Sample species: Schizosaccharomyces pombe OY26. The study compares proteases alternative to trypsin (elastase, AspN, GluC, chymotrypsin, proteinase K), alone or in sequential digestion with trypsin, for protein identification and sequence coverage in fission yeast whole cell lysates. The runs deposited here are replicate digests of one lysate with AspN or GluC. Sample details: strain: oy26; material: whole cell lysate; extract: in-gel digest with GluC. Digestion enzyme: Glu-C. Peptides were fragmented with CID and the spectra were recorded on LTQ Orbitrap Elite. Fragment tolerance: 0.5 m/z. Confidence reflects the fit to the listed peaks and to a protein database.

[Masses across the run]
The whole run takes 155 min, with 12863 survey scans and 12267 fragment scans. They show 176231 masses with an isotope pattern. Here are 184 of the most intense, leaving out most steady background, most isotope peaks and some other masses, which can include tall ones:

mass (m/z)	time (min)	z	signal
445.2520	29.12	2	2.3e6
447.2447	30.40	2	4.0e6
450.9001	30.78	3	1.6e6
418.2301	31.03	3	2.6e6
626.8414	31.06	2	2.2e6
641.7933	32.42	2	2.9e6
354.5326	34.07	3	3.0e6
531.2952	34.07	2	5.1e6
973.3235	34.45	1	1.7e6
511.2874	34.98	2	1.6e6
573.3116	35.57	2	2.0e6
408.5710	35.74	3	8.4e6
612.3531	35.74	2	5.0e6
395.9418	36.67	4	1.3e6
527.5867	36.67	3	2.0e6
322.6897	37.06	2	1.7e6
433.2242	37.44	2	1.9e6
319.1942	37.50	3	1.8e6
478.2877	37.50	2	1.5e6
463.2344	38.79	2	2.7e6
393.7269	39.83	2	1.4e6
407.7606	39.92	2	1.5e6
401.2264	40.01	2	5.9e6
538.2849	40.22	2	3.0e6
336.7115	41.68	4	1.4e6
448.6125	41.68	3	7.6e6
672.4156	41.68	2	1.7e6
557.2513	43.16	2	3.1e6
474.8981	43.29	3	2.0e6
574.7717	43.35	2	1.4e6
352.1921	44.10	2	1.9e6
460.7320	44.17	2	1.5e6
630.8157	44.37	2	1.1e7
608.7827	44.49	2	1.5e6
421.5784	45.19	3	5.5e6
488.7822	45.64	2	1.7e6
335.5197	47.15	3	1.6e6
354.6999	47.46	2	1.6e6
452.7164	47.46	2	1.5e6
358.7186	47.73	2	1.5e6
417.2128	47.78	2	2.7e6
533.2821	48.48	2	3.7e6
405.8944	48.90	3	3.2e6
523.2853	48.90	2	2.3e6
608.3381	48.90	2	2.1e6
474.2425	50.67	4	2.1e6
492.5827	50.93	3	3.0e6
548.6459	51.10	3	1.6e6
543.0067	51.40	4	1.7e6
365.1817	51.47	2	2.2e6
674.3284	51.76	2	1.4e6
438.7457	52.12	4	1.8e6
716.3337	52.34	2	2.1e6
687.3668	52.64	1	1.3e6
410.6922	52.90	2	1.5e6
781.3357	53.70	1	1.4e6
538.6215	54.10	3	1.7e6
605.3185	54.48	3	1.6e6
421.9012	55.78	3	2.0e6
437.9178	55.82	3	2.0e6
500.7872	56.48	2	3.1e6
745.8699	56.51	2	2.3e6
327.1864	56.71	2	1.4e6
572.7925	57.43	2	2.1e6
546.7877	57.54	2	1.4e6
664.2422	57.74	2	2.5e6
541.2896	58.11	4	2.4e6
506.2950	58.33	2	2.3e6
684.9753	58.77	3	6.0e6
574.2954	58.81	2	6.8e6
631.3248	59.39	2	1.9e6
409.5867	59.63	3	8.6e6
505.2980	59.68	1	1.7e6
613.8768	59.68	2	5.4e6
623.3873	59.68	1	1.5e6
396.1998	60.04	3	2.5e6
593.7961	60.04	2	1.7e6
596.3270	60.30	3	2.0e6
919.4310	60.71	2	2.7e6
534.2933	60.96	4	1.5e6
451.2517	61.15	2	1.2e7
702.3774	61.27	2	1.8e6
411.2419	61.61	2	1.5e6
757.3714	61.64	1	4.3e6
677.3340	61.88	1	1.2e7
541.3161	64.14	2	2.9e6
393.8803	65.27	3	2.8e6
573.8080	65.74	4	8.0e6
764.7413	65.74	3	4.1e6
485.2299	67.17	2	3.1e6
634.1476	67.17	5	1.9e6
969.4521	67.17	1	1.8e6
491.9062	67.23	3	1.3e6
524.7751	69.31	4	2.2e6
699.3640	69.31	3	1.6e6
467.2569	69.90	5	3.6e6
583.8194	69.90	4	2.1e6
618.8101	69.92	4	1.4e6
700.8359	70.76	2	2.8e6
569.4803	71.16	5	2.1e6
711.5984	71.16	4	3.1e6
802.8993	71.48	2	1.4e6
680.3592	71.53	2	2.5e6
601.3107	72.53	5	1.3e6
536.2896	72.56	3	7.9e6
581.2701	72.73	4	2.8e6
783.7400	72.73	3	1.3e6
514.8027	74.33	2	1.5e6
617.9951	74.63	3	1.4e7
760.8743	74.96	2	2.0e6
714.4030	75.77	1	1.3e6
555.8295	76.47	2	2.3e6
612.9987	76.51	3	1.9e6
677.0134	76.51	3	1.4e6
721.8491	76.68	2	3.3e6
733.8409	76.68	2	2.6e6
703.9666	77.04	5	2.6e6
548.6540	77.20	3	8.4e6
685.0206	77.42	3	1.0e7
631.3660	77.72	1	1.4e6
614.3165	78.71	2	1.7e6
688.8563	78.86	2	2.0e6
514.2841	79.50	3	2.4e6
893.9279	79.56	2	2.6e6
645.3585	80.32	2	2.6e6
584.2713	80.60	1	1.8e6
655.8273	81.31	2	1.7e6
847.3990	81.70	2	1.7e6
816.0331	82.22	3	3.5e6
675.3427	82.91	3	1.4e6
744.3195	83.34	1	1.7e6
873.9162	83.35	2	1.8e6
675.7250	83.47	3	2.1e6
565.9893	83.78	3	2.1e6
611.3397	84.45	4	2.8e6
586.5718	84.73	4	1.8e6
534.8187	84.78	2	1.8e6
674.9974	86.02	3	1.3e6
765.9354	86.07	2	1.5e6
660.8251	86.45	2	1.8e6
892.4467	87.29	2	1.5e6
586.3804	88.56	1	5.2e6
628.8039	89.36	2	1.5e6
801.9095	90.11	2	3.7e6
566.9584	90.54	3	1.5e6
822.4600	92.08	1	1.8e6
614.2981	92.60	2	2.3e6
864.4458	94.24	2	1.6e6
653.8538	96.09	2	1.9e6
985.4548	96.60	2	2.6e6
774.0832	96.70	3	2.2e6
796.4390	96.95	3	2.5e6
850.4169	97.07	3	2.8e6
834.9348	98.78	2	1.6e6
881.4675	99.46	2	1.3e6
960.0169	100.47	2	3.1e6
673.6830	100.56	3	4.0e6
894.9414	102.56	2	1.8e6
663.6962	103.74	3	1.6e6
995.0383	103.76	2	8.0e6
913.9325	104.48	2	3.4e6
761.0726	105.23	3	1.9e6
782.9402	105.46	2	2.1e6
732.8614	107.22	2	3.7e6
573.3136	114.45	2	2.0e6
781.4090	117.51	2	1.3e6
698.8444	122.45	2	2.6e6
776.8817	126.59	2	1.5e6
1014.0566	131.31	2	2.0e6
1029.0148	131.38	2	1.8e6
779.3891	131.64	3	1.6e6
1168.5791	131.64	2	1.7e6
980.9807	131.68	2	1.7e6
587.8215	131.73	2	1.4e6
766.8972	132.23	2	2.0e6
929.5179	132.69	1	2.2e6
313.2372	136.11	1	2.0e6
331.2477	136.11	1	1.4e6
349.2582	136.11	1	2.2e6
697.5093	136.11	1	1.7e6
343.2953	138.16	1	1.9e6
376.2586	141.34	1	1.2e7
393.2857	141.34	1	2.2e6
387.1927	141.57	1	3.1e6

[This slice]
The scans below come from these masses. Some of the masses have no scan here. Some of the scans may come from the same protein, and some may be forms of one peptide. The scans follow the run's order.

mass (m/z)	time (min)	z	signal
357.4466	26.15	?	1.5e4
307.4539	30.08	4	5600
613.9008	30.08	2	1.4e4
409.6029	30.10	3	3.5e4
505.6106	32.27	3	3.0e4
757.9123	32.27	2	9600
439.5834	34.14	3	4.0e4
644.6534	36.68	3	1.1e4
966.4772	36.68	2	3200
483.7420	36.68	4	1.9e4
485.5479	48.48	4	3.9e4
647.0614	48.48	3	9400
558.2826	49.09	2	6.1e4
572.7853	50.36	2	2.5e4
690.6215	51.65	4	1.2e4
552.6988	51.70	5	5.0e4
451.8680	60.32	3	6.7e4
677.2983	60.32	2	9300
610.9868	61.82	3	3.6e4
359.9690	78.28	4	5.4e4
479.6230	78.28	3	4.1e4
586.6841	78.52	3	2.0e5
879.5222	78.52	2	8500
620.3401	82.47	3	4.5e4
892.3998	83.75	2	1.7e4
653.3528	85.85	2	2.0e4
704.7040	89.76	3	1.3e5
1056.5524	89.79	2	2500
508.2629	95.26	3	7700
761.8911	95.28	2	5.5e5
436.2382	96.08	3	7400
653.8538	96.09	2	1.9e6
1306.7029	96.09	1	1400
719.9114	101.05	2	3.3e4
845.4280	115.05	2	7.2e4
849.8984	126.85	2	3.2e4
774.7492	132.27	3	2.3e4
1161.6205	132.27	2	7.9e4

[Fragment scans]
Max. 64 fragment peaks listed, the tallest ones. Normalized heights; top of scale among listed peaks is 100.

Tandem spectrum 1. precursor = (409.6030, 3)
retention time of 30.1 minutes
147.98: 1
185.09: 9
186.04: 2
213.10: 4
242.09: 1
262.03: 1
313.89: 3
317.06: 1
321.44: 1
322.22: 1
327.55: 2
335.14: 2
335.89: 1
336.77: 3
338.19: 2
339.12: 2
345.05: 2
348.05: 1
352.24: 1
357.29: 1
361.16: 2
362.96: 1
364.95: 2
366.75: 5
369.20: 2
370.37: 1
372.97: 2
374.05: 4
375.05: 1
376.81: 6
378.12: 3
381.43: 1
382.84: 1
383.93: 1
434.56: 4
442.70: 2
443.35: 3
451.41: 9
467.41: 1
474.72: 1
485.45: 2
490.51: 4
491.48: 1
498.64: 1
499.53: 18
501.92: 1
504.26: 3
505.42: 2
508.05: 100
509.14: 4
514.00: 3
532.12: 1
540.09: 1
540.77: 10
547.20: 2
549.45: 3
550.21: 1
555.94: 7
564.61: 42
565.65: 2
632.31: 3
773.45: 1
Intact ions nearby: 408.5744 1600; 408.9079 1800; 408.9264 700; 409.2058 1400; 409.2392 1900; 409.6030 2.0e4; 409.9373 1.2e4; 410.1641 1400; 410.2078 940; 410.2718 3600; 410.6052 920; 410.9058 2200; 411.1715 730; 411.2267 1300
Leading candidate: VLLKKRKVNE
Reliability: 0.99
From: Large ribosomal subunit protein uL30A (rlp7, P17937)
Explained peaks: 451.41 (y7²⁺), 508.05 (y8²⁺), 564.61 (y9²⁺), 213.10 (b2), 540.77 (b9²⁺), 185.09 (a2)

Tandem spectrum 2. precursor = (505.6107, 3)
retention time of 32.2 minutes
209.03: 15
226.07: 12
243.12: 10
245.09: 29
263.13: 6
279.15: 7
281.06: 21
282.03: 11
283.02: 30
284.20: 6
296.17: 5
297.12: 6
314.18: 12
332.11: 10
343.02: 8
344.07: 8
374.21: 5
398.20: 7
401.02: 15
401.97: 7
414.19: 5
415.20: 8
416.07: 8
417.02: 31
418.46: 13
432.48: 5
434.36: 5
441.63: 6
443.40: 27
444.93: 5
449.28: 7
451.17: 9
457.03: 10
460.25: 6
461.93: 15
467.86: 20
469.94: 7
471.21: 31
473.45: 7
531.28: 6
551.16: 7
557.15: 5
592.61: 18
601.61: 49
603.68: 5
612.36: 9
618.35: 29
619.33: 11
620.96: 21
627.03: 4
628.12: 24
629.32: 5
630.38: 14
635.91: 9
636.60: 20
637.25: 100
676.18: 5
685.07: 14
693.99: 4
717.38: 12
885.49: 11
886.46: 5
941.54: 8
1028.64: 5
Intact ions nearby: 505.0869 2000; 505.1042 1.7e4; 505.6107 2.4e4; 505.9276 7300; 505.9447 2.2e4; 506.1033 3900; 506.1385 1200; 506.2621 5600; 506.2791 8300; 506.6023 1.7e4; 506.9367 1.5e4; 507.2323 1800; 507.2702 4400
Leading candidate: NKATSKPAVSAKSPE
Reliability: 0.99
From: LETM1 domain-containing protein mdm28, mitochondrial (mdm28, O13920)
Explained peaks: 245.09 (y2), 332.11 (y3), 460.25 (y4), 531.28 (y5), 618.35 (y6), 717.38 (y7), 885.49 (y9), 443.40 (y9²⁺), 601.61 (y12²⁺), 637.25 (y13²⁺), 467.86 (y14³⁺), 243.12 (b2), 314.18 (b3), 415.20 (b4), 630.38 (b6), 449.28 (b9²⁺), 635.91 (b13²⁺), 226.07 (b2-NH3), 296.17 (b3-H2O), 297.12 (b3-NH3), 398.20 (b4-NH3), 612.36 (b6-H2O), 592.61 (b12²⁺ or y12-H2O²⁺), 619.33 (y6+i), 886.46 (y9+i)

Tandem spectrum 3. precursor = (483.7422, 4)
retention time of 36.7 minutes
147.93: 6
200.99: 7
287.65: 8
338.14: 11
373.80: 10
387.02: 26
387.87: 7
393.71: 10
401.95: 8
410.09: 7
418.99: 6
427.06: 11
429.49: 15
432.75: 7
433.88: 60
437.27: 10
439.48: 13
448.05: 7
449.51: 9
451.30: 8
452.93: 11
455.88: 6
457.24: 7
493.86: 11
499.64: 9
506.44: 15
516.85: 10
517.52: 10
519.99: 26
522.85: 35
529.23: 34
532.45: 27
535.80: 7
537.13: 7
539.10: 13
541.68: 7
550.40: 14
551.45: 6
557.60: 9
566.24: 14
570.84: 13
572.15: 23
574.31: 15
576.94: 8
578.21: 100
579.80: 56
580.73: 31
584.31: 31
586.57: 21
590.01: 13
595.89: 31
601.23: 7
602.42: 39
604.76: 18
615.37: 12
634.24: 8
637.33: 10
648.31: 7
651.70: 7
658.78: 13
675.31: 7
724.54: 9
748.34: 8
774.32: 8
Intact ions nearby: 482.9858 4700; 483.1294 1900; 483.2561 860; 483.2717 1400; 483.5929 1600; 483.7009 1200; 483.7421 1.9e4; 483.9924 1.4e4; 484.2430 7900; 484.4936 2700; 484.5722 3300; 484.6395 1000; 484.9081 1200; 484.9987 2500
Leading candidate: AEHVAEHPDLAKKQTEE
Reliability: 0.99
From: LETM1 domain-containing protein mdm28, mitochondrial (mdm28, O13920)
Explained peaks: 147.93 (y1), 634.24 (y5), 579.80 (y10²⁺), 648.31 (y11²⁺), 748.34 (y13²⁺), 532.45 (y14³⁺), 578.21 (y15³⁺), 200.99 (b2), 338.14 (b3), 437.27 (b4), 637.33 (b6), 774.32 (b7), 493.86 (b9²⁺), 550.40 (b10²⁺), 433.88 (b12³⁺), 595.89 (b16³⁺), 576.94 (b11-H2O²⁺)

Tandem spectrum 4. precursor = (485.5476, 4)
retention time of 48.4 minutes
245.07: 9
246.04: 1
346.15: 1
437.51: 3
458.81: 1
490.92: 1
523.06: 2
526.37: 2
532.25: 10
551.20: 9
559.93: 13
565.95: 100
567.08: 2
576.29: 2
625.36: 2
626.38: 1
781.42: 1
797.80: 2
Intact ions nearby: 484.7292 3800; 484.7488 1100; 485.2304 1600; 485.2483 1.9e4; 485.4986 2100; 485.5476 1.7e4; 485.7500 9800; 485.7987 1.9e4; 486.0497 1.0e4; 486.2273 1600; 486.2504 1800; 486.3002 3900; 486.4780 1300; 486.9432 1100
Leading candidate: ALQKKAKVIAVSRSLTPE
Reliability: 0.90
From: Uncharacterized oxidoreductase C30D10.05c (SPBC30D10.05c, O14351)
Explained peaks: 245.07 (y2), 526.37 (b10²⁺), 797.80 (b15²⁺), 532.25 (b15³⁺), 565.95 (b16³⁺), 551.20 (b5-H2O), 559.93 (b16-H2O³⁺)

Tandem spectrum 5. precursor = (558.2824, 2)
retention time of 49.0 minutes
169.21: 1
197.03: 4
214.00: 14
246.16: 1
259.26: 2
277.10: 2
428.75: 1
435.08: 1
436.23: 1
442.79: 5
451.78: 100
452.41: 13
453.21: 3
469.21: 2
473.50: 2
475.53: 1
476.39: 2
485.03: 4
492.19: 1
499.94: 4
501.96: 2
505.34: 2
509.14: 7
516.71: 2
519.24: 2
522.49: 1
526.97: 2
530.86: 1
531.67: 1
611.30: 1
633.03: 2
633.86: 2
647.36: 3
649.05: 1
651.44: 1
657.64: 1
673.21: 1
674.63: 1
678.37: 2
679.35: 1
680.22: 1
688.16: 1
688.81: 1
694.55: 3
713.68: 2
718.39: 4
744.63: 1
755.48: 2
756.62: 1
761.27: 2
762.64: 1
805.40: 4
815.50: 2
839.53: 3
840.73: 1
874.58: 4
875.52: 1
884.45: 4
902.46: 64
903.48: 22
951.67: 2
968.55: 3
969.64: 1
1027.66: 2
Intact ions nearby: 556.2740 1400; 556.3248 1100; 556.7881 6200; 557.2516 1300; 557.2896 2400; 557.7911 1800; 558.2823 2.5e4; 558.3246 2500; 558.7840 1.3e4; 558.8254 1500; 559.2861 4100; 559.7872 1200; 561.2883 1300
Leading candidate: VNPSAKLEEE
Reliability: 0.99
From: Septin homolog spn1 (spn1, O36023)
Explained peaks: 647.36 (y5), 718.39 (y6), 805.40 (y7), 902.46 (y8), 451.78 (y8²⁺), 214.00 (b2), 839.53 (b8), 968.55 (b9), 259.26 (y2-H2O), 884.45 (y8-H2O), 442.79 (y8-H2O²⁺), 499.94 (y9-H2O²⁺), 197.03 (b2-NH3), 840.73 (b8+i), 903.48 (y8+i), 969.64 (b9+i)

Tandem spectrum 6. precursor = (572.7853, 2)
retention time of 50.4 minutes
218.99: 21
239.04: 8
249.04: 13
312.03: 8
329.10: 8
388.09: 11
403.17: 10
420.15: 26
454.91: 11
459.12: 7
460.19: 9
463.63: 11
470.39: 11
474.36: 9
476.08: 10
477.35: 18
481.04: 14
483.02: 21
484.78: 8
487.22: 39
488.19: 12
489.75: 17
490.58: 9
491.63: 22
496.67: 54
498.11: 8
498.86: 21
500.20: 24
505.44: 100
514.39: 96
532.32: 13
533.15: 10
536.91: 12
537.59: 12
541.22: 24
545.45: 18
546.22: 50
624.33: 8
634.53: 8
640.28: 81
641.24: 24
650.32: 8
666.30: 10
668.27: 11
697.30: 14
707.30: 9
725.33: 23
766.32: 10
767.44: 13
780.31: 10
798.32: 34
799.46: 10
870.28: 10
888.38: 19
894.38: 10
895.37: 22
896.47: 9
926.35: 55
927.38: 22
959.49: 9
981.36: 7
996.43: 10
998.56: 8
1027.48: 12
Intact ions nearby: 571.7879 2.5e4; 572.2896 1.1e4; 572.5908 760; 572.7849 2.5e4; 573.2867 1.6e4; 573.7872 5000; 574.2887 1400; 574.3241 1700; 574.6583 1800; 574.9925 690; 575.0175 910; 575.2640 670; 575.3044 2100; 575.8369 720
Leading candidate: KQYGYGTQTV
Reliability: 0.99
From: Probable proteasome subunit beta type-7 (SPBC577.10, Q9USQ9)
Explained peaks: 218.99 (y2), 668.27 (y6), 725.33 (y7), 888.38 (y8), 420.15 (b3), 477.35 (b4), 640.28 (b5), 697.30 (b6), 798.32 (b7), 926.35 (b8), 1027.48 (b9), 514.39 (b9²⁺), 329.10 (y3-H2O), 650.32 (y6-H2O), 707.30 (y7-H2O), 239.04 (b2-H2O), 403.17 (b3-NH3), 459.12 (b4-H2O), 460.19 (b4-NH3), 780.31 (b7-H2O), 505.44 (y5 or b9-H2O²⁺), 641.24 (b5+i), 799.46 (b7+i), 927.38 (b8+i)

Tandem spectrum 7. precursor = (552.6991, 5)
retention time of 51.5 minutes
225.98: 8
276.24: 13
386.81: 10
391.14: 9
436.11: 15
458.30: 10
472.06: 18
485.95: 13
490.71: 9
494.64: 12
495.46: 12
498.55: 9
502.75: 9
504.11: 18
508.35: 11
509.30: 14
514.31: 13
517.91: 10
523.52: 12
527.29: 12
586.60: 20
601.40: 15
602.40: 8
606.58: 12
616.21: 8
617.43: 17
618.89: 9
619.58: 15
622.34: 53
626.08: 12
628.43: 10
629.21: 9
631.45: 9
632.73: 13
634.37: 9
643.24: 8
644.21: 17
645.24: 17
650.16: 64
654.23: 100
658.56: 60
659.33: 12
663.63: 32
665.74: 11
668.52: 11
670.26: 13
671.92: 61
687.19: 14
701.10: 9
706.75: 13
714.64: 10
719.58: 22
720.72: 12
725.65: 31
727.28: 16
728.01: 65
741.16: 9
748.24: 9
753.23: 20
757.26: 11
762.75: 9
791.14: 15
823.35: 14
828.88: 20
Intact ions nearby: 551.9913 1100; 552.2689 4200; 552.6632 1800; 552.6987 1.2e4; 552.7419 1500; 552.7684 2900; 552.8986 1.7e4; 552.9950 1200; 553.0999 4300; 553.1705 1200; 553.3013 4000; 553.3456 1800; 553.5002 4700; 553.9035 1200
Leading candidate: RITSQGNLVRSLKSQGASKEDIDKE
Reliability: 0.99
From: Histidine--tRNA ligase, mitochondrial (hts1, O43011)
Explained peaks: 276.24 (y2), 619.58 (y5), 654.23 (y12²⁺), 725.65 (y20³⁺), 586.60 (b5), 436.11 (b8²⁺), 663.63 (b12²⁺)

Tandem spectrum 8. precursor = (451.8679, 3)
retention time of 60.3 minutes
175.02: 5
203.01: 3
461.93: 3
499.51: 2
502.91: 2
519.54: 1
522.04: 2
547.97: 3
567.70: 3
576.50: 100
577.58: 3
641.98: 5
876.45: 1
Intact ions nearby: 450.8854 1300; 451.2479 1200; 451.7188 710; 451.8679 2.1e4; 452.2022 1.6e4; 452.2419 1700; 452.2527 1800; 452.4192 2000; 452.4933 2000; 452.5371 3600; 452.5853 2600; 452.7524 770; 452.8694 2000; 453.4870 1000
Leading candidate: AMGGDTHNFFKE
Reliability: 0.90
From: Uncharacterized oxidoreductase C30D10.05c (SPBC30D10.05c, O14351)
Explained peaks: 461.93 (y7²⁺), 547.97 (y9²⁺), 576.50 (y10²⁺), 641.98 (y11²⁺), 203.01 (b2), 175.02 (a2)

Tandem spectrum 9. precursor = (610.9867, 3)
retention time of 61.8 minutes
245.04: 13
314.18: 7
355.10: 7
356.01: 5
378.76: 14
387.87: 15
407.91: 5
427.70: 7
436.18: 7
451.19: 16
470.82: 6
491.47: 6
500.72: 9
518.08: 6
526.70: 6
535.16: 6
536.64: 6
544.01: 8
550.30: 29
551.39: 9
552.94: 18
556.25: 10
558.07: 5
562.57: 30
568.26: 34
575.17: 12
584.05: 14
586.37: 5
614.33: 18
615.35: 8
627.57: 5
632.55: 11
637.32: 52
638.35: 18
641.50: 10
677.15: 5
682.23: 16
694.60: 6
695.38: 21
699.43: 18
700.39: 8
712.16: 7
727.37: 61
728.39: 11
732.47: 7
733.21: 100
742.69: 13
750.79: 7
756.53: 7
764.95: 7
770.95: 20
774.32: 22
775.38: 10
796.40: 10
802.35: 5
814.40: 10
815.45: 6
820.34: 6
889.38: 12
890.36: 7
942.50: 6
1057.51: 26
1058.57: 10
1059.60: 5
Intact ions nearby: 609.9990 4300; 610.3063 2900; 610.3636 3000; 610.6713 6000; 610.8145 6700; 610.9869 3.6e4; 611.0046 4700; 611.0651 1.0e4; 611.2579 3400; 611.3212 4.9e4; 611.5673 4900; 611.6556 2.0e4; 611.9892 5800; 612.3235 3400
Leading candidate: RLLSSGISQDHSVFRE
Reliability: 0.99
From: Septin homolog spn1 (spn1, O36023)
Explained peaks: 451.19 (y3), 550.30 (y4), 637.32 (y5), 774.32 (y6), 387.87 (y6²⁺), 889.38 (y7), 552.94 (y9²⁺), 614.33 (b6), 727.37 (b7), 814.40 (b8), 407.91 (b8²⁺), 942.50 (b9), 1057.51 (b10), 641.50 (b12²⁺), 796.40 (b8-H2O), 586.37 (a6), 699.43 (a7), 551.39 (y4+i), 615.35 (b6+i), 638.35 (y5+i), 728.39 (b7+i), 775.38 (y6+i), 815.45 (b8+i), 890.36 (y7+i), 1058.57 (b10+i)

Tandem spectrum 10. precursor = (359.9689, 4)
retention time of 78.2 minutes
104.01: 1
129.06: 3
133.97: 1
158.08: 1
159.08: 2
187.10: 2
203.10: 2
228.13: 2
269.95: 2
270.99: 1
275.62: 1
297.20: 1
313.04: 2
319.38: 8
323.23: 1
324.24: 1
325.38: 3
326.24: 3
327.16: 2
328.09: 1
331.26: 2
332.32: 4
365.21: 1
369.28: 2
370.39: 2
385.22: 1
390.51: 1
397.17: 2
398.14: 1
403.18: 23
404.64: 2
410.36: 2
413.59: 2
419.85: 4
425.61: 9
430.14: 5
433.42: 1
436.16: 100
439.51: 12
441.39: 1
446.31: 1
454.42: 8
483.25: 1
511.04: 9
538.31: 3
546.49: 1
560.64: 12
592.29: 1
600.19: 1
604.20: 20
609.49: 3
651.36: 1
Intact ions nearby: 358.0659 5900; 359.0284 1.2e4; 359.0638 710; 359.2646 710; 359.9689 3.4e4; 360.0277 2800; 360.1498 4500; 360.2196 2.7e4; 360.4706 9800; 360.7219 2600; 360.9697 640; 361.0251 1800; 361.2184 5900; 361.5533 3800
Leading candidate: MVSVLKKLLKYD
Reliability: 0.99
From: Histidine--tRNA ligase, mitochondrial (hts1, O43011)
Explained peaks: 538.31 (y4), 454.42 (y7²⁺), 511.04 (y8²⁺), 560.64 (y9²⁺), 604.20 (y10²⁺), 403.18 (y10³⁺), 436.16 (y11³⁺), 203.10 (a2)

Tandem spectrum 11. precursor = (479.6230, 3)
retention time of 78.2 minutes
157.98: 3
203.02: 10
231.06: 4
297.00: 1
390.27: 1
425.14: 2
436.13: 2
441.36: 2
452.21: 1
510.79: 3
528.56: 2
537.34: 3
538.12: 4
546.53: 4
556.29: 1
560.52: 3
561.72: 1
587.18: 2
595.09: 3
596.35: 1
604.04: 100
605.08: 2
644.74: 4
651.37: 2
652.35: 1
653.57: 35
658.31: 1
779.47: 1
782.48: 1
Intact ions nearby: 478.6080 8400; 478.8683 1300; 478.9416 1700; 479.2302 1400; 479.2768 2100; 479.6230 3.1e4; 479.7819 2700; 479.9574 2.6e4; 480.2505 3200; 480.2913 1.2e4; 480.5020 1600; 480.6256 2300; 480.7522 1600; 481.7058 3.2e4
Same neutral mass as scan 10, at another charge and at about the same time. Recurring here: scan 10's y4, y8²⁺, y9²⁺ and y10²⁺.
Leading candidate: MVSVLKKLLKYD
Reliability: 0.99
From: Histidine--tRNA ligase, mitochondrial (hts1, O43011)
Explained peaks: 425.14 (y3), 538.12 (y4), 651.37 (y5), 510.79 (y8²⁺), 560.52 (y9²⁺), 604.04 (y10²⁺), 653.57 (y11²⁺), 231.06 (b2), 658.31 (b6), 203.02 (a2)

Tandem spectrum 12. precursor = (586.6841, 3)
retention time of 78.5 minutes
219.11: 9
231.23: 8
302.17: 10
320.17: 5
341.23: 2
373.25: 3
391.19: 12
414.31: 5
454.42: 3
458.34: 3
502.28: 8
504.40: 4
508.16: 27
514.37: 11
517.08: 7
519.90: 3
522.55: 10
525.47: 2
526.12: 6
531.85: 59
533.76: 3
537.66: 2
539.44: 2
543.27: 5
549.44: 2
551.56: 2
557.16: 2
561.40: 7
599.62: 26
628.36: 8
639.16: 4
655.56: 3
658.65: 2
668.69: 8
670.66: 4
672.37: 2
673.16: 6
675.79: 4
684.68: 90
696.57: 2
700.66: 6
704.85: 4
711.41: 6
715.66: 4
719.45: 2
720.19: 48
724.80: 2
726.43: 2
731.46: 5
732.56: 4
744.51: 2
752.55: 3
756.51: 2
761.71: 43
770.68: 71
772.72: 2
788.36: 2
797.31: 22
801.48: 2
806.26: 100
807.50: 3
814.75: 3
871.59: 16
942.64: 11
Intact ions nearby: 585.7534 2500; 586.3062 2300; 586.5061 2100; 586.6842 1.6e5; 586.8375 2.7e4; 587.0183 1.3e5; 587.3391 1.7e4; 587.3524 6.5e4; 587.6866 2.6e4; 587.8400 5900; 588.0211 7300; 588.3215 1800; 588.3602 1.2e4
Leading candidate: KVILLTGSSKGIGLATAE
Reliability: 0.99
From: Uncharacterized oxidoreductase C30D10.05c (SPBC30D10.05c, O14351)
Explained peaks: 219.11 (y2), 320.17 (y3), 391.19 (y4), 504.40 (y5), 561.40 (y6), 731.46 (y8), 341.23 (b3), 454.42 (b4), 599.62 (b12²⁺), 684.68 (b14²⁺), 720.19 (b15²⁺), 770.68 (b16²⁺), 806.26 (b17²⁺), 302.17 (y3-H2O), 373.25 (y4-H2O), 549.44 (b5-H2O), 761.71 (b16-H2O²⁺), 797.31 (b17-H2O²⁺), 514.37 (b10²⁺ or b16³⁺)

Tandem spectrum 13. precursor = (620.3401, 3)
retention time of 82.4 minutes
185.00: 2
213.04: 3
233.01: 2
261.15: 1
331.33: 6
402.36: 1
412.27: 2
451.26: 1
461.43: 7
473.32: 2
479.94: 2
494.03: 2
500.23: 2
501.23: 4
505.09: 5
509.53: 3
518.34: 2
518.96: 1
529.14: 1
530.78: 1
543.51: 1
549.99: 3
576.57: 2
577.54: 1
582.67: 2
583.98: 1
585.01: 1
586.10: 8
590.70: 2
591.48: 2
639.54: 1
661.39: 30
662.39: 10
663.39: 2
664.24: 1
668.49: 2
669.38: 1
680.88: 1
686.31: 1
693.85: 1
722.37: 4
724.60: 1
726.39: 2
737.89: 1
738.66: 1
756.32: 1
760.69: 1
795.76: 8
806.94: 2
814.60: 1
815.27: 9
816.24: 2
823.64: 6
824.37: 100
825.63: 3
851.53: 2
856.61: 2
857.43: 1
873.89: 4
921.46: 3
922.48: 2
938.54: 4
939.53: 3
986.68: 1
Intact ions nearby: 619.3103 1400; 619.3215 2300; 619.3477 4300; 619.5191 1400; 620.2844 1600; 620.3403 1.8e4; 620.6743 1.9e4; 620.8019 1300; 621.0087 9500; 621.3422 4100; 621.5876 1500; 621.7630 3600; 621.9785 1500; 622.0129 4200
Leading candidate: IVGPEKVQSPYPIRFE
Reliability: 0.99
From: Riboflavin kinase (fmn1, O74866)
Explained peaks: 661.39 (y5), 331.33 (y5²⁺), 824.37 (y6), 921.46 (y7), 213.04 (b2), 938.54 (b9), 518.34 (b10²⁺), 815.27 (y14-H2O²⁺ or y14-NH3²⁺), 662.39 (y5+i), 922.48 (y7+i)

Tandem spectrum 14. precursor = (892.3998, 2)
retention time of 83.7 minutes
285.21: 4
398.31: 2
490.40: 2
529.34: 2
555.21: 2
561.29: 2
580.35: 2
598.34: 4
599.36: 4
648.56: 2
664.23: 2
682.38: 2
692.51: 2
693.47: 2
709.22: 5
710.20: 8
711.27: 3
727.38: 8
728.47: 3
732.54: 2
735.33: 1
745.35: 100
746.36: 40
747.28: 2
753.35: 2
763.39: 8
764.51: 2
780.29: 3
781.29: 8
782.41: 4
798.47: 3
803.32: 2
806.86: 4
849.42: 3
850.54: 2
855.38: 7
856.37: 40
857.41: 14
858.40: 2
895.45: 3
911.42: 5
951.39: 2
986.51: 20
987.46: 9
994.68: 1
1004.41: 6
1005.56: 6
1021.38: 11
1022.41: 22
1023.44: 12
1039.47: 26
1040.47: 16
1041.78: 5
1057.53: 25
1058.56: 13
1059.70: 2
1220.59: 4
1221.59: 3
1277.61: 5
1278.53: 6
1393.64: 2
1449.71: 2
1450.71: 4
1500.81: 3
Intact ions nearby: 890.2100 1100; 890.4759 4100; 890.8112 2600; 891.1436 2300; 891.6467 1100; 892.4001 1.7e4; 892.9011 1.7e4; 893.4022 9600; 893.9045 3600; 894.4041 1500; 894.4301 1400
Leading candidate: GNYGDGYALQPSYIHE
Reliability: 0.99
From: Probable proteasome subunit beta type-7 (SPBC577.10, Q9USQ9)
Explained peaks: 285.21 (y2), 398.31 (y3), 561.29 (y4), 745.35 (y6), 986.51 (y8), 1057.53 (y9), 1220.59 (y10), 1277.61 (y11), 1449.71 (y13), 806.86 (y14²⁺), 911.42 (b9), 1039.47 (b10), 855.38 (y7-H2O), 856.37 (y7-NH3), 709.22 (b7-H2O), 710.20 (b7-NH3), 780.29 (b8-H2O), 781.29 (b8-NH3), 1021.38 (b10-H2O), 1022.41 (b10-NH3), 711.27 (b7-NH3+i), 746.36 (y6+i), 782.41 (b8-NH3+i), 857.41 (y7-NH3+i), 987.46 (y8+i), 1023.44 (b10-NH3+i), 1040.47 (b10+i), 1058.56 (y9+i), 1221.59 (y10+i)

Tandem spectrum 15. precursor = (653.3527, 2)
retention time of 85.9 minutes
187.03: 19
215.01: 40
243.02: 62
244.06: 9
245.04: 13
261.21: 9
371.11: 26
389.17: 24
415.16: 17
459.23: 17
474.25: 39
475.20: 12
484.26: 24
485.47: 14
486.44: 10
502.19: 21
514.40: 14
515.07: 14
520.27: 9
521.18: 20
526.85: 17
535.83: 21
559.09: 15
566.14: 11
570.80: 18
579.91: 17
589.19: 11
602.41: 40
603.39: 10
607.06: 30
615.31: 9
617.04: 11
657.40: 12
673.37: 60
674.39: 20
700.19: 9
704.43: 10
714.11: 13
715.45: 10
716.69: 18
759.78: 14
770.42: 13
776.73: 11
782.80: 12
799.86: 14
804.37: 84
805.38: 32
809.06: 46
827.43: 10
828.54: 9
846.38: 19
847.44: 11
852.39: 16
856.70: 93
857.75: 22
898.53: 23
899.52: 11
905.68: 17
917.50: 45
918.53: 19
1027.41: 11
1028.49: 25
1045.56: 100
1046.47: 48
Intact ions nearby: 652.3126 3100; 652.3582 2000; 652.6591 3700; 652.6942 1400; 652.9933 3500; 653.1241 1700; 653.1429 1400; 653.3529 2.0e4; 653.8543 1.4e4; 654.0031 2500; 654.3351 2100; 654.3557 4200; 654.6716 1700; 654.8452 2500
Leading candidate: unidentified

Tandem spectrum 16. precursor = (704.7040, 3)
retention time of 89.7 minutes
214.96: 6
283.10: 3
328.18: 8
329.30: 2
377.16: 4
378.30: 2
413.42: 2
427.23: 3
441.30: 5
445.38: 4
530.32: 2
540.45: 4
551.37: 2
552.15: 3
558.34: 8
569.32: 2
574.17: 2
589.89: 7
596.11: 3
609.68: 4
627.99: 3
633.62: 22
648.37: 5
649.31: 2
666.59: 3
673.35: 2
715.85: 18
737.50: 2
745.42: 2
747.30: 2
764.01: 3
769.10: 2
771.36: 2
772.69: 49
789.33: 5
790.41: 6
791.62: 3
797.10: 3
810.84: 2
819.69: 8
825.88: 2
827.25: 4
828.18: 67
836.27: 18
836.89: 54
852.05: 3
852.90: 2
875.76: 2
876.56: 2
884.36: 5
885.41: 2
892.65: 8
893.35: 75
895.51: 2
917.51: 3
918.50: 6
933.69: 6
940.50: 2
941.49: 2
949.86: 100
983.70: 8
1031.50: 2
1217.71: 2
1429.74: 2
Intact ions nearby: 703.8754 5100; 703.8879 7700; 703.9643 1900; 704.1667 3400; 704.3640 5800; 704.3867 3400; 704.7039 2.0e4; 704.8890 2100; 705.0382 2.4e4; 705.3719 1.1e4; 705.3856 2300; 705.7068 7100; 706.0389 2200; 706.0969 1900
Leading candidate: TLLIQNPDSFVHVKGDVTE
Reliability: 0.99
From: Uncharacterized oxidoreductase C30D10.05c (SPBC30D10.05c, O14351)
Explained peaks: 648.37 (y6), 1217.71 (y11), 1429.74 (y13), 715.85 (y13²⁺), 772.69 (y14²⁺), 836.89 (y15²⁺), 893.35 (y16²⁺), 949.86 (y17²⁺), 633.62 (y17³⁺), 214.96 (b2), 328.18 (b3), 441.30 (b4), 569.32 (b5), 895.51 (b8), 797.10 (b14²⁺), 940.50 (y17-H2O²⁺), 649.31 (y6+i)

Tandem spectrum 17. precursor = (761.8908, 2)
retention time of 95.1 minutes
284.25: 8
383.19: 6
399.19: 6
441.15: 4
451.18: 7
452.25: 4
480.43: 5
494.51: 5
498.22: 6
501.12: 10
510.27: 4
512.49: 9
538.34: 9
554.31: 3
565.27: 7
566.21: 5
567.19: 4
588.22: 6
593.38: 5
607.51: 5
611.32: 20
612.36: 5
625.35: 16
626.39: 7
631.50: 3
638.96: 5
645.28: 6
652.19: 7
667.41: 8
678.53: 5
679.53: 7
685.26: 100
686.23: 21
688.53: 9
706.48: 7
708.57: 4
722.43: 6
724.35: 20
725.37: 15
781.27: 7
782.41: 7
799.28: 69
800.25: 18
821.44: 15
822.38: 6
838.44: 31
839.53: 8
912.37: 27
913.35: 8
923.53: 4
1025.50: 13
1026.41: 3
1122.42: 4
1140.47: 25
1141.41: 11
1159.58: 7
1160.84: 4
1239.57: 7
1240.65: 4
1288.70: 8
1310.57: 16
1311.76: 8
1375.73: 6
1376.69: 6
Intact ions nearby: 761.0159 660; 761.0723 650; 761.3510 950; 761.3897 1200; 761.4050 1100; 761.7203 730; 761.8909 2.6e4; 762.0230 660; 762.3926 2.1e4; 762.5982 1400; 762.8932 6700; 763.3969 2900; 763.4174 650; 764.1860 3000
Leading candidate: VLAVDLLNPSHESE
Reliability: 0.99
From: Small ribosomal subunit protein eS27 (rps27, O74330)
Explained peaks: 501.12 (y4), 588.22 (y5), 685.26 (y6), 799.28 (y7), 912.37 (y8), 1025.50 (y9), 1140.47 (y10), 1239.57 (y11), 1310.57 (y12), 284.25 (b3), 383.19 (b4), 498.22 (b5), 611.32 (b6), 724.35 (b7), 838.44 (b8), 1159.58 (b11), 1288.70 (b12), 1375.73 (b13), 688.53 (b13²⁺), 781.27 (y7-H2O), 1122.42 (y10-H2O), 593.38 (b6-H2O), 706.48 (b7-H2O), 821.44 (b8-NH3), 612.36 (b6+i), 686.23 (y6+i), 800.25 (y7+i), 822.38 (b8-NH3+i), 839.53 (b8+i), 913.35 (y8+i), 1026.41 (y9+i), 1141.41 (y10+i), 1240.65 (y11+i), 1311.76 (y12+i), 1376.69 (b13+i)

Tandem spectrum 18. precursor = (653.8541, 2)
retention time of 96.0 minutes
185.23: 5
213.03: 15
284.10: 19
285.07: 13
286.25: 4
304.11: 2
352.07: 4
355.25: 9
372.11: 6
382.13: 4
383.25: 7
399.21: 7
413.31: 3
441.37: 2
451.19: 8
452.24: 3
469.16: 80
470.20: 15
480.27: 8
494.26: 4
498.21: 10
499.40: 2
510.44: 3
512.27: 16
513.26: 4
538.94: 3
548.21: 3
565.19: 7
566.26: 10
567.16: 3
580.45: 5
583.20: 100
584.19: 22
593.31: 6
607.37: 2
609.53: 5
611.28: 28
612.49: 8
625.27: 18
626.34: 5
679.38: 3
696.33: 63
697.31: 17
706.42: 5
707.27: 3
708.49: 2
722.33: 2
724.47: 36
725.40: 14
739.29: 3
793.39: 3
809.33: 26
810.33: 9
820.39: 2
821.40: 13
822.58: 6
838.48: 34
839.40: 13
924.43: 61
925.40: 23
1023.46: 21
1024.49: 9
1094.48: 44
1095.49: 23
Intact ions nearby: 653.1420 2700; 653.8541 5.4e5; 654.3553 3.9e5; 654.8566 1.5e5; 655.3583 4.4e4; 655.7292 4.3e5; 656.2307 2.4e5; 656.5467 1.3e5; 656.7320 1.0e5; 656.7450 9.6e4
Compared with scan 17, the neutral mass is about 216.07 Da lighter. Recurring here: that scan's b3, b4, b5, b6, b7 and b8. Shifted by that mass: scan 17's y4 to 285.07 (y2 here), y5 to 372.11 (y3 here), y6 to 469.16 (y4 here), y7 to 583.20 (y5 here), y8 to 696.33 (y6 here).
Leading candidate: VLAVDLLNPSHE
Reliability: 0.99
From: Small ribosomal subunit protein eS27 (rps27, O74330)
Explained peaks: 285.07 (y2), 372.11 (y3), 469.16 (y4), 583.20 (y5), 696.33 (y6), 809.33 (y7), 924.43 (y8), 1023.46 (y9), 512.27 (y9²⁺), 1094.48 (y10), 213.03 (b2), 284.10 (b3), 383.25 (b4), 498.21 (b5), 611.28 (b6), 724.47 (b7), 838.48 (b8), 451.19 (y4-H2O), 565.19 (y5-H2O), 566.26 (y5-NH3), 480.27 (b5-H2O), 593.31 (b6-H2O), 706.42 (b7-H2O), 820.39 (b8-H2O), 821.40 (b8-NH3), 185.23 (a2), 355.25 (a4), 452.24 (y4-H2O+i), 499.40 (b5+i), 567.16 (y5-NH3+i), 584.19 (y5+i), 697.31 (y6+i), 707.27 (b7-H2O+i), 725.40 (b7+i), 810.33 (y7+i), 822.58 (b8-NH3+i), 839.40 (b8+i), 925.40 (y8+i), 1024.49 (y9+i), 1095.49 (y10+i)

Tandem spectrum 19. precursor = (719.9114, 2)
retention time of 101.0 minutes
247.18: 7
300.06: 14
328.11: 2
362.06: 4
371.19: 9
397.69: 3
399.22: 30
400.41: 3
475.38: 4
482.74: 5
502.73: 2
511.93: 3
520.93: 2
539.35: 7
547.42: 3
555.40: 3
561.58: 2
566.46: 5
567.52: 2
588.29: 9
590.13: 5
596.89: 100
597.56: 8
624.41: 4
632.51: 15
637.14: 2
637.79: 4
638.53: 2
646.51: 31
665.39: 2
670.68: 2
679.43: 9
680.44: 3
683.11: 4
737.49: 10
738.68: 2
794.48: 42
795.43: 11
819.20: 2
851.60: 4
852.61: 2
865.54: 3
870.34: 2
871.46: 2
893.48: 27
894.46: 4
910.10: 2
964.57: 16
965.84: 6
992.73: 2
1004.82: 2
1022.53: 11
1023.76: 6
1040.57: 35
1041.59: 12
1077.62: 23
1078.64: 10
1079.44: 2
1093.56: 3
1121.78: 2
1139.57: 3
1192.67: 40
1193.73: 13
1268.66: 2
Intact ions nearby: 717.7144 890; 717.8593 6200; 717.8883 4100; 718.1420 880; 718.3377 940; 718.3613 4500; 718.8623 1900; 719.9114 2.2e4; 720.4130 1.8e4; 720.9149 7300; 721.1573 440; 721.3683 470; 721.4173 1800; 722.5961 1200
Leading candidate: VAEVPKINLLDVE
Reliability: 0.99
From: Ubiquitin fusion degradation protein 1 (ufd1, O42915)
Explained peaks: 247.18 (y2), 362.06 (y3), 588.29 (y5), 1040.57 (y9), 1139.57 (y10), 1268.66 (y11), 300.06 (b3), 399.22 (b4), 624.41 (b6), 737.49 (b7), 851.60 (b8), 964.57 (b9), 482.74 (b9²⁺), 1077.62 (b10), 539.35 (b10²⁺), 1192.67 (b11), 596.89 (b11²⁺), 646.51 (b12²⁺), 1022.53 (y9-H2O), 371.19 (a4), 400.41 (b4+i), 738.68 (b7+i), 852.61 (b8+i), 1041.59 (y9+i), 1078.64 (b10+i), 1193.73 (b11+i)

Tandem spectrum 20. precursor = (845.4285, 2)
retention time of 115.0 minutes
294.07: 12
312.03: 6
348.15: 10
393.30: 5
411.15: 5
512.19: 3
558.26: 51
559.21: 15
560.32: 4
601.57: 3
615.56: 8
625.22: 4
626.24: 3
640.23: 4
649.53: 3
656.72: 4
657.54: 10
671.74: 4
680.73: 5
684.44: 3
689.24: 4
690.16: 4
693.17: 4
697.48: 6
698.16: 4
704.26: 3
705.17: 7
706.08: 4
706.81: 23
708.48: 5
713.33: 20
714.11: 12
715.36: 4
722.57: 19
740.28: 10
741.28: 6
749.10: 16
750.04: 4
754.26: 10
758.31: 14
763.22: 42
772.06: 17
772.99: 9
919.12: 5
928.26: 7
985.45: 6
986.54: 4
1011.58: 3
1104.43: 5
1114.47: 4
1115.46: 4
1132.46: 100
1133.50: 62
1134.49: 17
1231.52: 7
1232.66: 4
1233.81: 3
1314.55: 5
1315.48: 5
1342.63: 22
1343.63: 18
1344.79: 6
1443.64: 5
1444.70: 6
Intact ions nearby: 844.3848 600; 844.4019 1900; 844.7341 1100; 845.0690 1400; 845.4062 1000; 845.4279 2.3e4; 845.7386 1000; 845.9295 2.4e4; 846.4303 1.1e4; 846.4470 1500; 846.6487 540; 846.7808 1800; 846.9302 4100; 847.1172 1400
Leading candidate: LNFHLDTSGFPITVE
Reliability: 0.99
From: Uncharacterized but2-like protein C27D7.11c (SPAC27D7.11c, O42665)
Explained peaks: 348.15 (y3), 558.26 (y5), 705.17 (y6), 512.19 (b4), 625.22 (b5), 740.28 (b6), 928.26 (b8), 985.45 (b9), 1132.46 (b10), 615.56 (b11²⁺), 1342.63 (b12), 1443.64 (b13), 772.06 (b14²⁺), 1444.70 (y13-H2O), 1114.47 (b10-H2O), 1115.46 (b10-NH3), 713.33 (b13-H2O²⁺), 1104.43 (a10), 559.21 (y5+i), 706.08 (y6+i), 741.28 (b6+i), 986.54 (b9+i), 1133.50 (b10+i), 1343.63 (b12+i)

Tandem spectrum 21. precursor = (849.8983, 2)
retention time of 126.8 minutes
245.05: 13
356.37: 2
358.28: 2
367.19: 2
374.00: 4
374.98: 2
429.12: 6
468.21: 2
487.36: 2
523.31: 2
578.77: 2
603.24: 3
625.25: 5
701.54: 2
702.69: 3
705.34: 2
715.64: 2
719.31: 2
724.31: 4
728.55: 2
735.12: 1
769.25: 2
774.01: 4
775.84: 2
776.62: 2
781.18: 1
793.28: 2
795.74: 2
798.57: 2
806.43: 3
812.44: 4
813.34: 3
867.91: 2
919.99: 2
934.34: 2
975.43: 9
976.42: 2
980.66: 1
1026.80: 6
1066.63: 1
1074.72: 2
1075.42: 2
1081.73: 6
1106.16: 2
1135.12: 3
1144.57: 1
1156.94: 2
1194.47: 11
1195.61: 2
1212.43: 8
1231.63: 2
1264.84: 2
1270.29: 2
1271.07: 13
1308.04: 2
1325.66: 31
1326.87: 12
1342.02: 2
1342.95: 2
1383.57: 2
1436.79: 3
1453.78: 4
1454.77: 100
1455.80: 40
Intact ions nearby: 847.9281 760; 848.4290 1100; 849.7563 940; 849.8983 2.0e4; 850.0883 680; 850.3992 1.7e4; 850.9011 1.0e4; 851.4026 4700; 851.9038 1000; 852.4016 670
Leading candidate: [+42.0106]-AEDAPVVQQTMLEPE
Reliability: 0.99
From: Large ribosomal subunit protein uL30A (rlp7, P17937)
Explained peaks: 245.05 (y2), 374.00 (y3), 975.43 (y8), 358.28 (b3), 429.12 (b4), 625.25 (b6), 724.31 (b7), 1081.73 (b10), 1212.43 (b11), 1325.66 (b12), 1454.77 (b13), 1194.47 (b11-H2O), 1436.79 (b13-H2O), 976.42 (y8+i), 1455.80 (b13+i)

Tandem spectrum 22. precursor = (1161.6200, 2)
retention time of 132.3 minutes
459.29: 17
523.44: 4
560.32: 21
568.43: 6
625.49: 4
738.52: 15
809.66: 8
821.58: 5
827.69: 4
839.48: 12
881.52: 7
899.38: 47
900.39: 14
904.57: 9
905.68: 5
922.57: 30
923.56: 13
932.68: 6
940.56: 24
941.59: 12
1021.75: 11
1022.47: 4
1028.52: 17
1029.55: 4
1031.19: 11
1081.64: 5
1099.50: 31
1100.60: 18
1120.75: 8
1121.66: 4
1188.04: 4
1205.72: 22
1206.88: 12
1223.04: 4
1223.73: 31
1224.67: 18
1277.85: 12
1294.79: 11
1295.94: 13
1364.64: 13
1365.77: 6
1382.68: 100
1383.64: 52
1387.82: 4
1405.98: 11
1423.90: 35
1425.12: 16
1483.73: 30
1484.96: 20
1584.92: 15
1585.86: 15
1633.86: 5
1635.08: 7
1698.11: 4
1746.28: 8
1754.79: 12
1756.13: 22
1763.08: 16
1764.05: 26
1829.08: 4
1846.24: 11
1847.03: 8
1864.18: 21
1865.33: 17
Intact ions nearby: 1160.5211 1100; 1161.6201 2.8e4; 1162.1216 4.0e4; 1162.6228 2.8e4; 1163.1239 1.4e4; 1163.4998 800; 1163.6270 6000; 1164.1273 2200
Leading candidate: LLDLIGLTTPSVAEPLETPVDE
Reliability: 0.99
From: AP-1 complex subunit gamma-1 (apl4, Q9UU81)
Explained peaks: 459.29 (y4), 560.32 (y5), 899.38 (y8), 1028.52 (y9), 1099.50 (y10), 1382.68 (y13), 1483.73 (y14), 1584.92 (y15), 1754.79 (y17), 568.43 (b5), 625.49 (b6), 738.52 (b7), 839.48 (b8), 940.56 (b9), 1223.73 (b12), 1294.79 (b13), 1423.90 (b14), 1633.86 (b16), 1763.08 (b17), 1864.18 (b18), 881.52 (y8-H2O), 1081.64 (y10-H2O), 1364.64 (y13-H2O), 821.58 (b8-H2O), 922.57 (b9-H2O), 1205.72 (b12-H2O), 900.39 (y8+i), 923.56 (b9-H2O+i), 941.59 (b9+i), 1029.55 (y9+i), 1100.60 (y10+i), 1206.88 (b12-H2O+i), 1224.67 (b12+i), 1365.77 (y13-H2O+i), 1383.64 (y13+i), 1585.86 (y15+i), 1865.33 (b18+i)

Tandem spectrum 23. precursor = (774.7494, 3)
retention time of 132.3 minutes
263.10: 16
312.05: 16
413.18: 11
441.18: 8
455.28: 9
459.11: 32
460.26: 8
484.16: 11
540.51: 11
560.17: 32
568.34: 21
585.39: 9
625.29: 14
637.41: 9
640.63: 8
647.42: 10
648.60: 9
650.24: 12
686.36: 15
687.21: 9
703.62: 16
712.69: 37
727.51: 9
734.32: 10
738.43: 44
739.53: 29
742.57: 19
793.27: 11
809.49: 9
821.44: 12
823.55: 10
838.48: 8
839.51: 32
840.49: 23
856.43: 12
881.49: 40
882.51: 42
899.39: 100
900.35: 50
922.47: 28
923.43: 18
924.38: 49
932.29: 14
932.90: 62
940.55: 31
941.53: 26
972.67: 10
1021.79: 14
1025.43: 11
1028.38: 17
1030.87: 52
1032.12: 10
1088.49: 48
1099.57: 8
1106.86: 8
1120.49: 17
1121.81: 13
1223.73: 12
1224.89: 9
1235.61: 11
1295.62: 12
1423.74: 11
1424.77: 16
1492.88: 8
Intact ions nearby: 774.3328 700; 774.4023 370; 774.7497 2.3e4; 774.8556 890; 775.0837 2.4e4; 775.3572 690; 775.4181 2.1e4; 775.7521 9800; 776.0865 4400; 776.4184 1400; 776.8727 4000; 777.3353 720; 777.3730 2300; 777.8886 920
The same neutral mass as scan 22, at another charge and at about the same time. Recurring here: that scan's b9, b12, b14, y4, y5, y8, y9 and y10.
Leading candidate: LLDLIGLTTPSVAEPLETPVDE
Reliability: 0.99
From: AP-1 complex subunit gamma-1 (apl4, Q9UU81)
Explained peaks: 263.10 (y2), 459.11 (y4), 560.17 (y5), 899.39 (y8), 1028.38 (y9), 1099.57 (y10), 455.28 (b4), 568.34 (b5), 625.29 (b6), 738.43 (b7), 839.51 (b8), 940.55 (b9), 1223.73 (b12), 1423.74 (b14), 712.69 (b14²⁺), 932.90 (b18²⁺), 1030.87 (b20²⁺), 1088.49 (b21²⁺), 441.18 (y4-H2O), 821.44 (b8-H2O), 922.47 (b9-H2O), 460.26 (y4+i), 900.35 (y8+i), 923.43 (b9-H2O+i), 1224.89 (b12+i)

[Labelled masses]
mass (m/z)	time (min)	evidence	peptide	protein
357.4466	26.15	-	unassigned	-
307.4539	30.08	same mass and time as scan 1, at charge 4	VLLKKRKVNE	rlp7
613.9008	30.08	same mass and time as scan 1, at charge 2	VLLKKRKVNE	rlp7
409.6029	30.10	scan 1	VLLKKRKVNE	rlp7
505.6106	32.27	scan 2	NKATSKPAVSAKSPE	mdm28
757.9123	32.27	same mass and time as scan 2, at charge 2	NKATSKPAVSAKSPE	mdm28
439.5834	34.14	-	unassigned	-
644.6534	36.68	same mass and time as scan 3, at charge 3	AEHVAEHPDLAKKQTEE	mdm28
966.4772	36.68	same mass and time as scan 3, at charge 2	AEHVAEHPDLAKKQTEE	mdm28
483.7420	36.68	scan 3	AEHVAEHPDLAKKQTEE	mdm28
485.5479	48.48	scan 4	ALQKKAKVIAVSRSLTPE	SPBC30D10.05c
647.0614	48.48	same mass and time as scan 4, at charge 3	ALQKKAKVIAVSRSLTPE	SPBC30D10.05c
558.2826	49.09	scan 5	VNPSAKLEEE	spn1
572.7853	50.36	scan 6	KQYGYGTQTV	SPBC577.10
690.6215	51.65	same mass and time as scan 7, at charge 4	RITSQGNLVRSLKSQGASKEDIDKE	hts1
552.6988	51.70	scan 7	RITSQGNLVRSLKSQGASKEDIDKE	hts1
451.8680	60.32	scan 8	AMGGDTHNFFKE	SPBC30D10.05c
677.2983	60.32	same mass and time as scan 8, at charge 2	AMGGDTHNFFKE	SPBC30D10.05c
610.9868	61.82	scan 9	RLLSSGISQDHSVFRE	spn1
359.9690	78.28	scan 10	MVSVLKKLLKYD	hts1
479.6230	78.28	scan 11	MVSVLKKLLKYD	hts1
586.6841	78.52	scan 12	KVILLTGSSKGIGLATAE	SPBC30D10.05c
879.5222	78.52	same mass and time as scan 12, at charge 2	KVILLTGSSKGIGLATAE	SPBC30D10.05c
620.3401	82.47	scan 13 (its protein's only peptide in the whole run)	IVGPEKVQSPYPIRFE	fmn1 (rests on one peptide)
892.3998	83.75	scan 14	GNYGDGYALQPSYIHE	SPBC577.10
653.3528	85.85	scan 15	unassigned	-
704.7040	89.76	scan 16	TLLIQNPDSFVHVKGDVTE	SPBC30D10.05c
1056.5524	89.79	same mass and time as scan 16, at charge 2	TLLIQNPDSFVHVKGDVTE	SPBC30D10.05c
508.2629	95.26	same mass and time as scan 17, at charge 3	VLAVDLLNPSHESE	rps27
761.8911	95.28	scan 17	VLAVDLLNPSHESE	rps27
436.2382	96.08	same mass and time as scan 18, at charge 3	VLAVDLLNPSHE	rps27
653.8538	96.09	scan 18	VLAVDLLNPSHE	rps27
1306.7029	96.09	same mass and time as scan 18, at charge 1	VLAVDLLNPSHE	rps27
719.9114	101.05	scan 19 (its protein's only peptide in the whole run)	VAEVPKINLLDVE	ufd1 (rests on one peptide)
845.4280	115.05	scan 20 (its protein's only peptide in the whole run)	LNFHLDTSGFPITVE	SPAC27D7.11c (rests on one peptide)
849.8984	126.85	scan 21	[+42.0106]-AEDAPVVQQTMLEPE	rlp7
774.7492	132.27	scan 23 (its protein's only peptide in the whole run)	LLDLIGLTTPSVAEPLETPVDE	apl4 (rests on one peptide)
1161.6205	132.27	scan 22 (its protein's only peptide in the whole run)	LLDLIGLTTPSVAEPLETPVDE	apl4 (rests on one peptide)

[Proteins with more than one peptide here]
- Scans 1 and 21: 2 peptides of Large ribosomal subunit protein uL30A (rlp7, P17937). These scans cover residues 2-26 of its 249 residues.
- Scans 2 and 3: 2 peptides of LETM1 domain-containing protein mdm28, mitochondrial (mdm28, O13920). These scans cover residues 433-464 of its 473 residues.
- Scans 4, 8, 12 and 16: 4 peptides of Uncharacterized oxidoreductase C30D10.05c (SPBC30D10.05c, O14351). These scans cover residues 7-42, 45-63 and 197-208 of its 247 residues.
- Scans 5 and 9: 2 peptides of Septin homolog spn1 (spn1, O36023). These scans cover residues 364-389 of its 469 residues.
- Scans 6 and 14: 2 peptides of Probable proteasome subunit beta type-7 (SPBC577.10, Q9USQ9). These scans cover residues 110-125 and 253-262 of its 262 residues.
- Scans 7, 10 and 11: 2 peptides of Histidine--tRNA ligase, mitochondrial (hts1, O43011). These scans cover residues 36-60 and 552-563 of its 563 residues.
- Scans 17 and 18: 2 peptides of Small ribosomal subunit protein eS27 (rps27, O74330). These scans cover residues 2-15 of its 83 residues.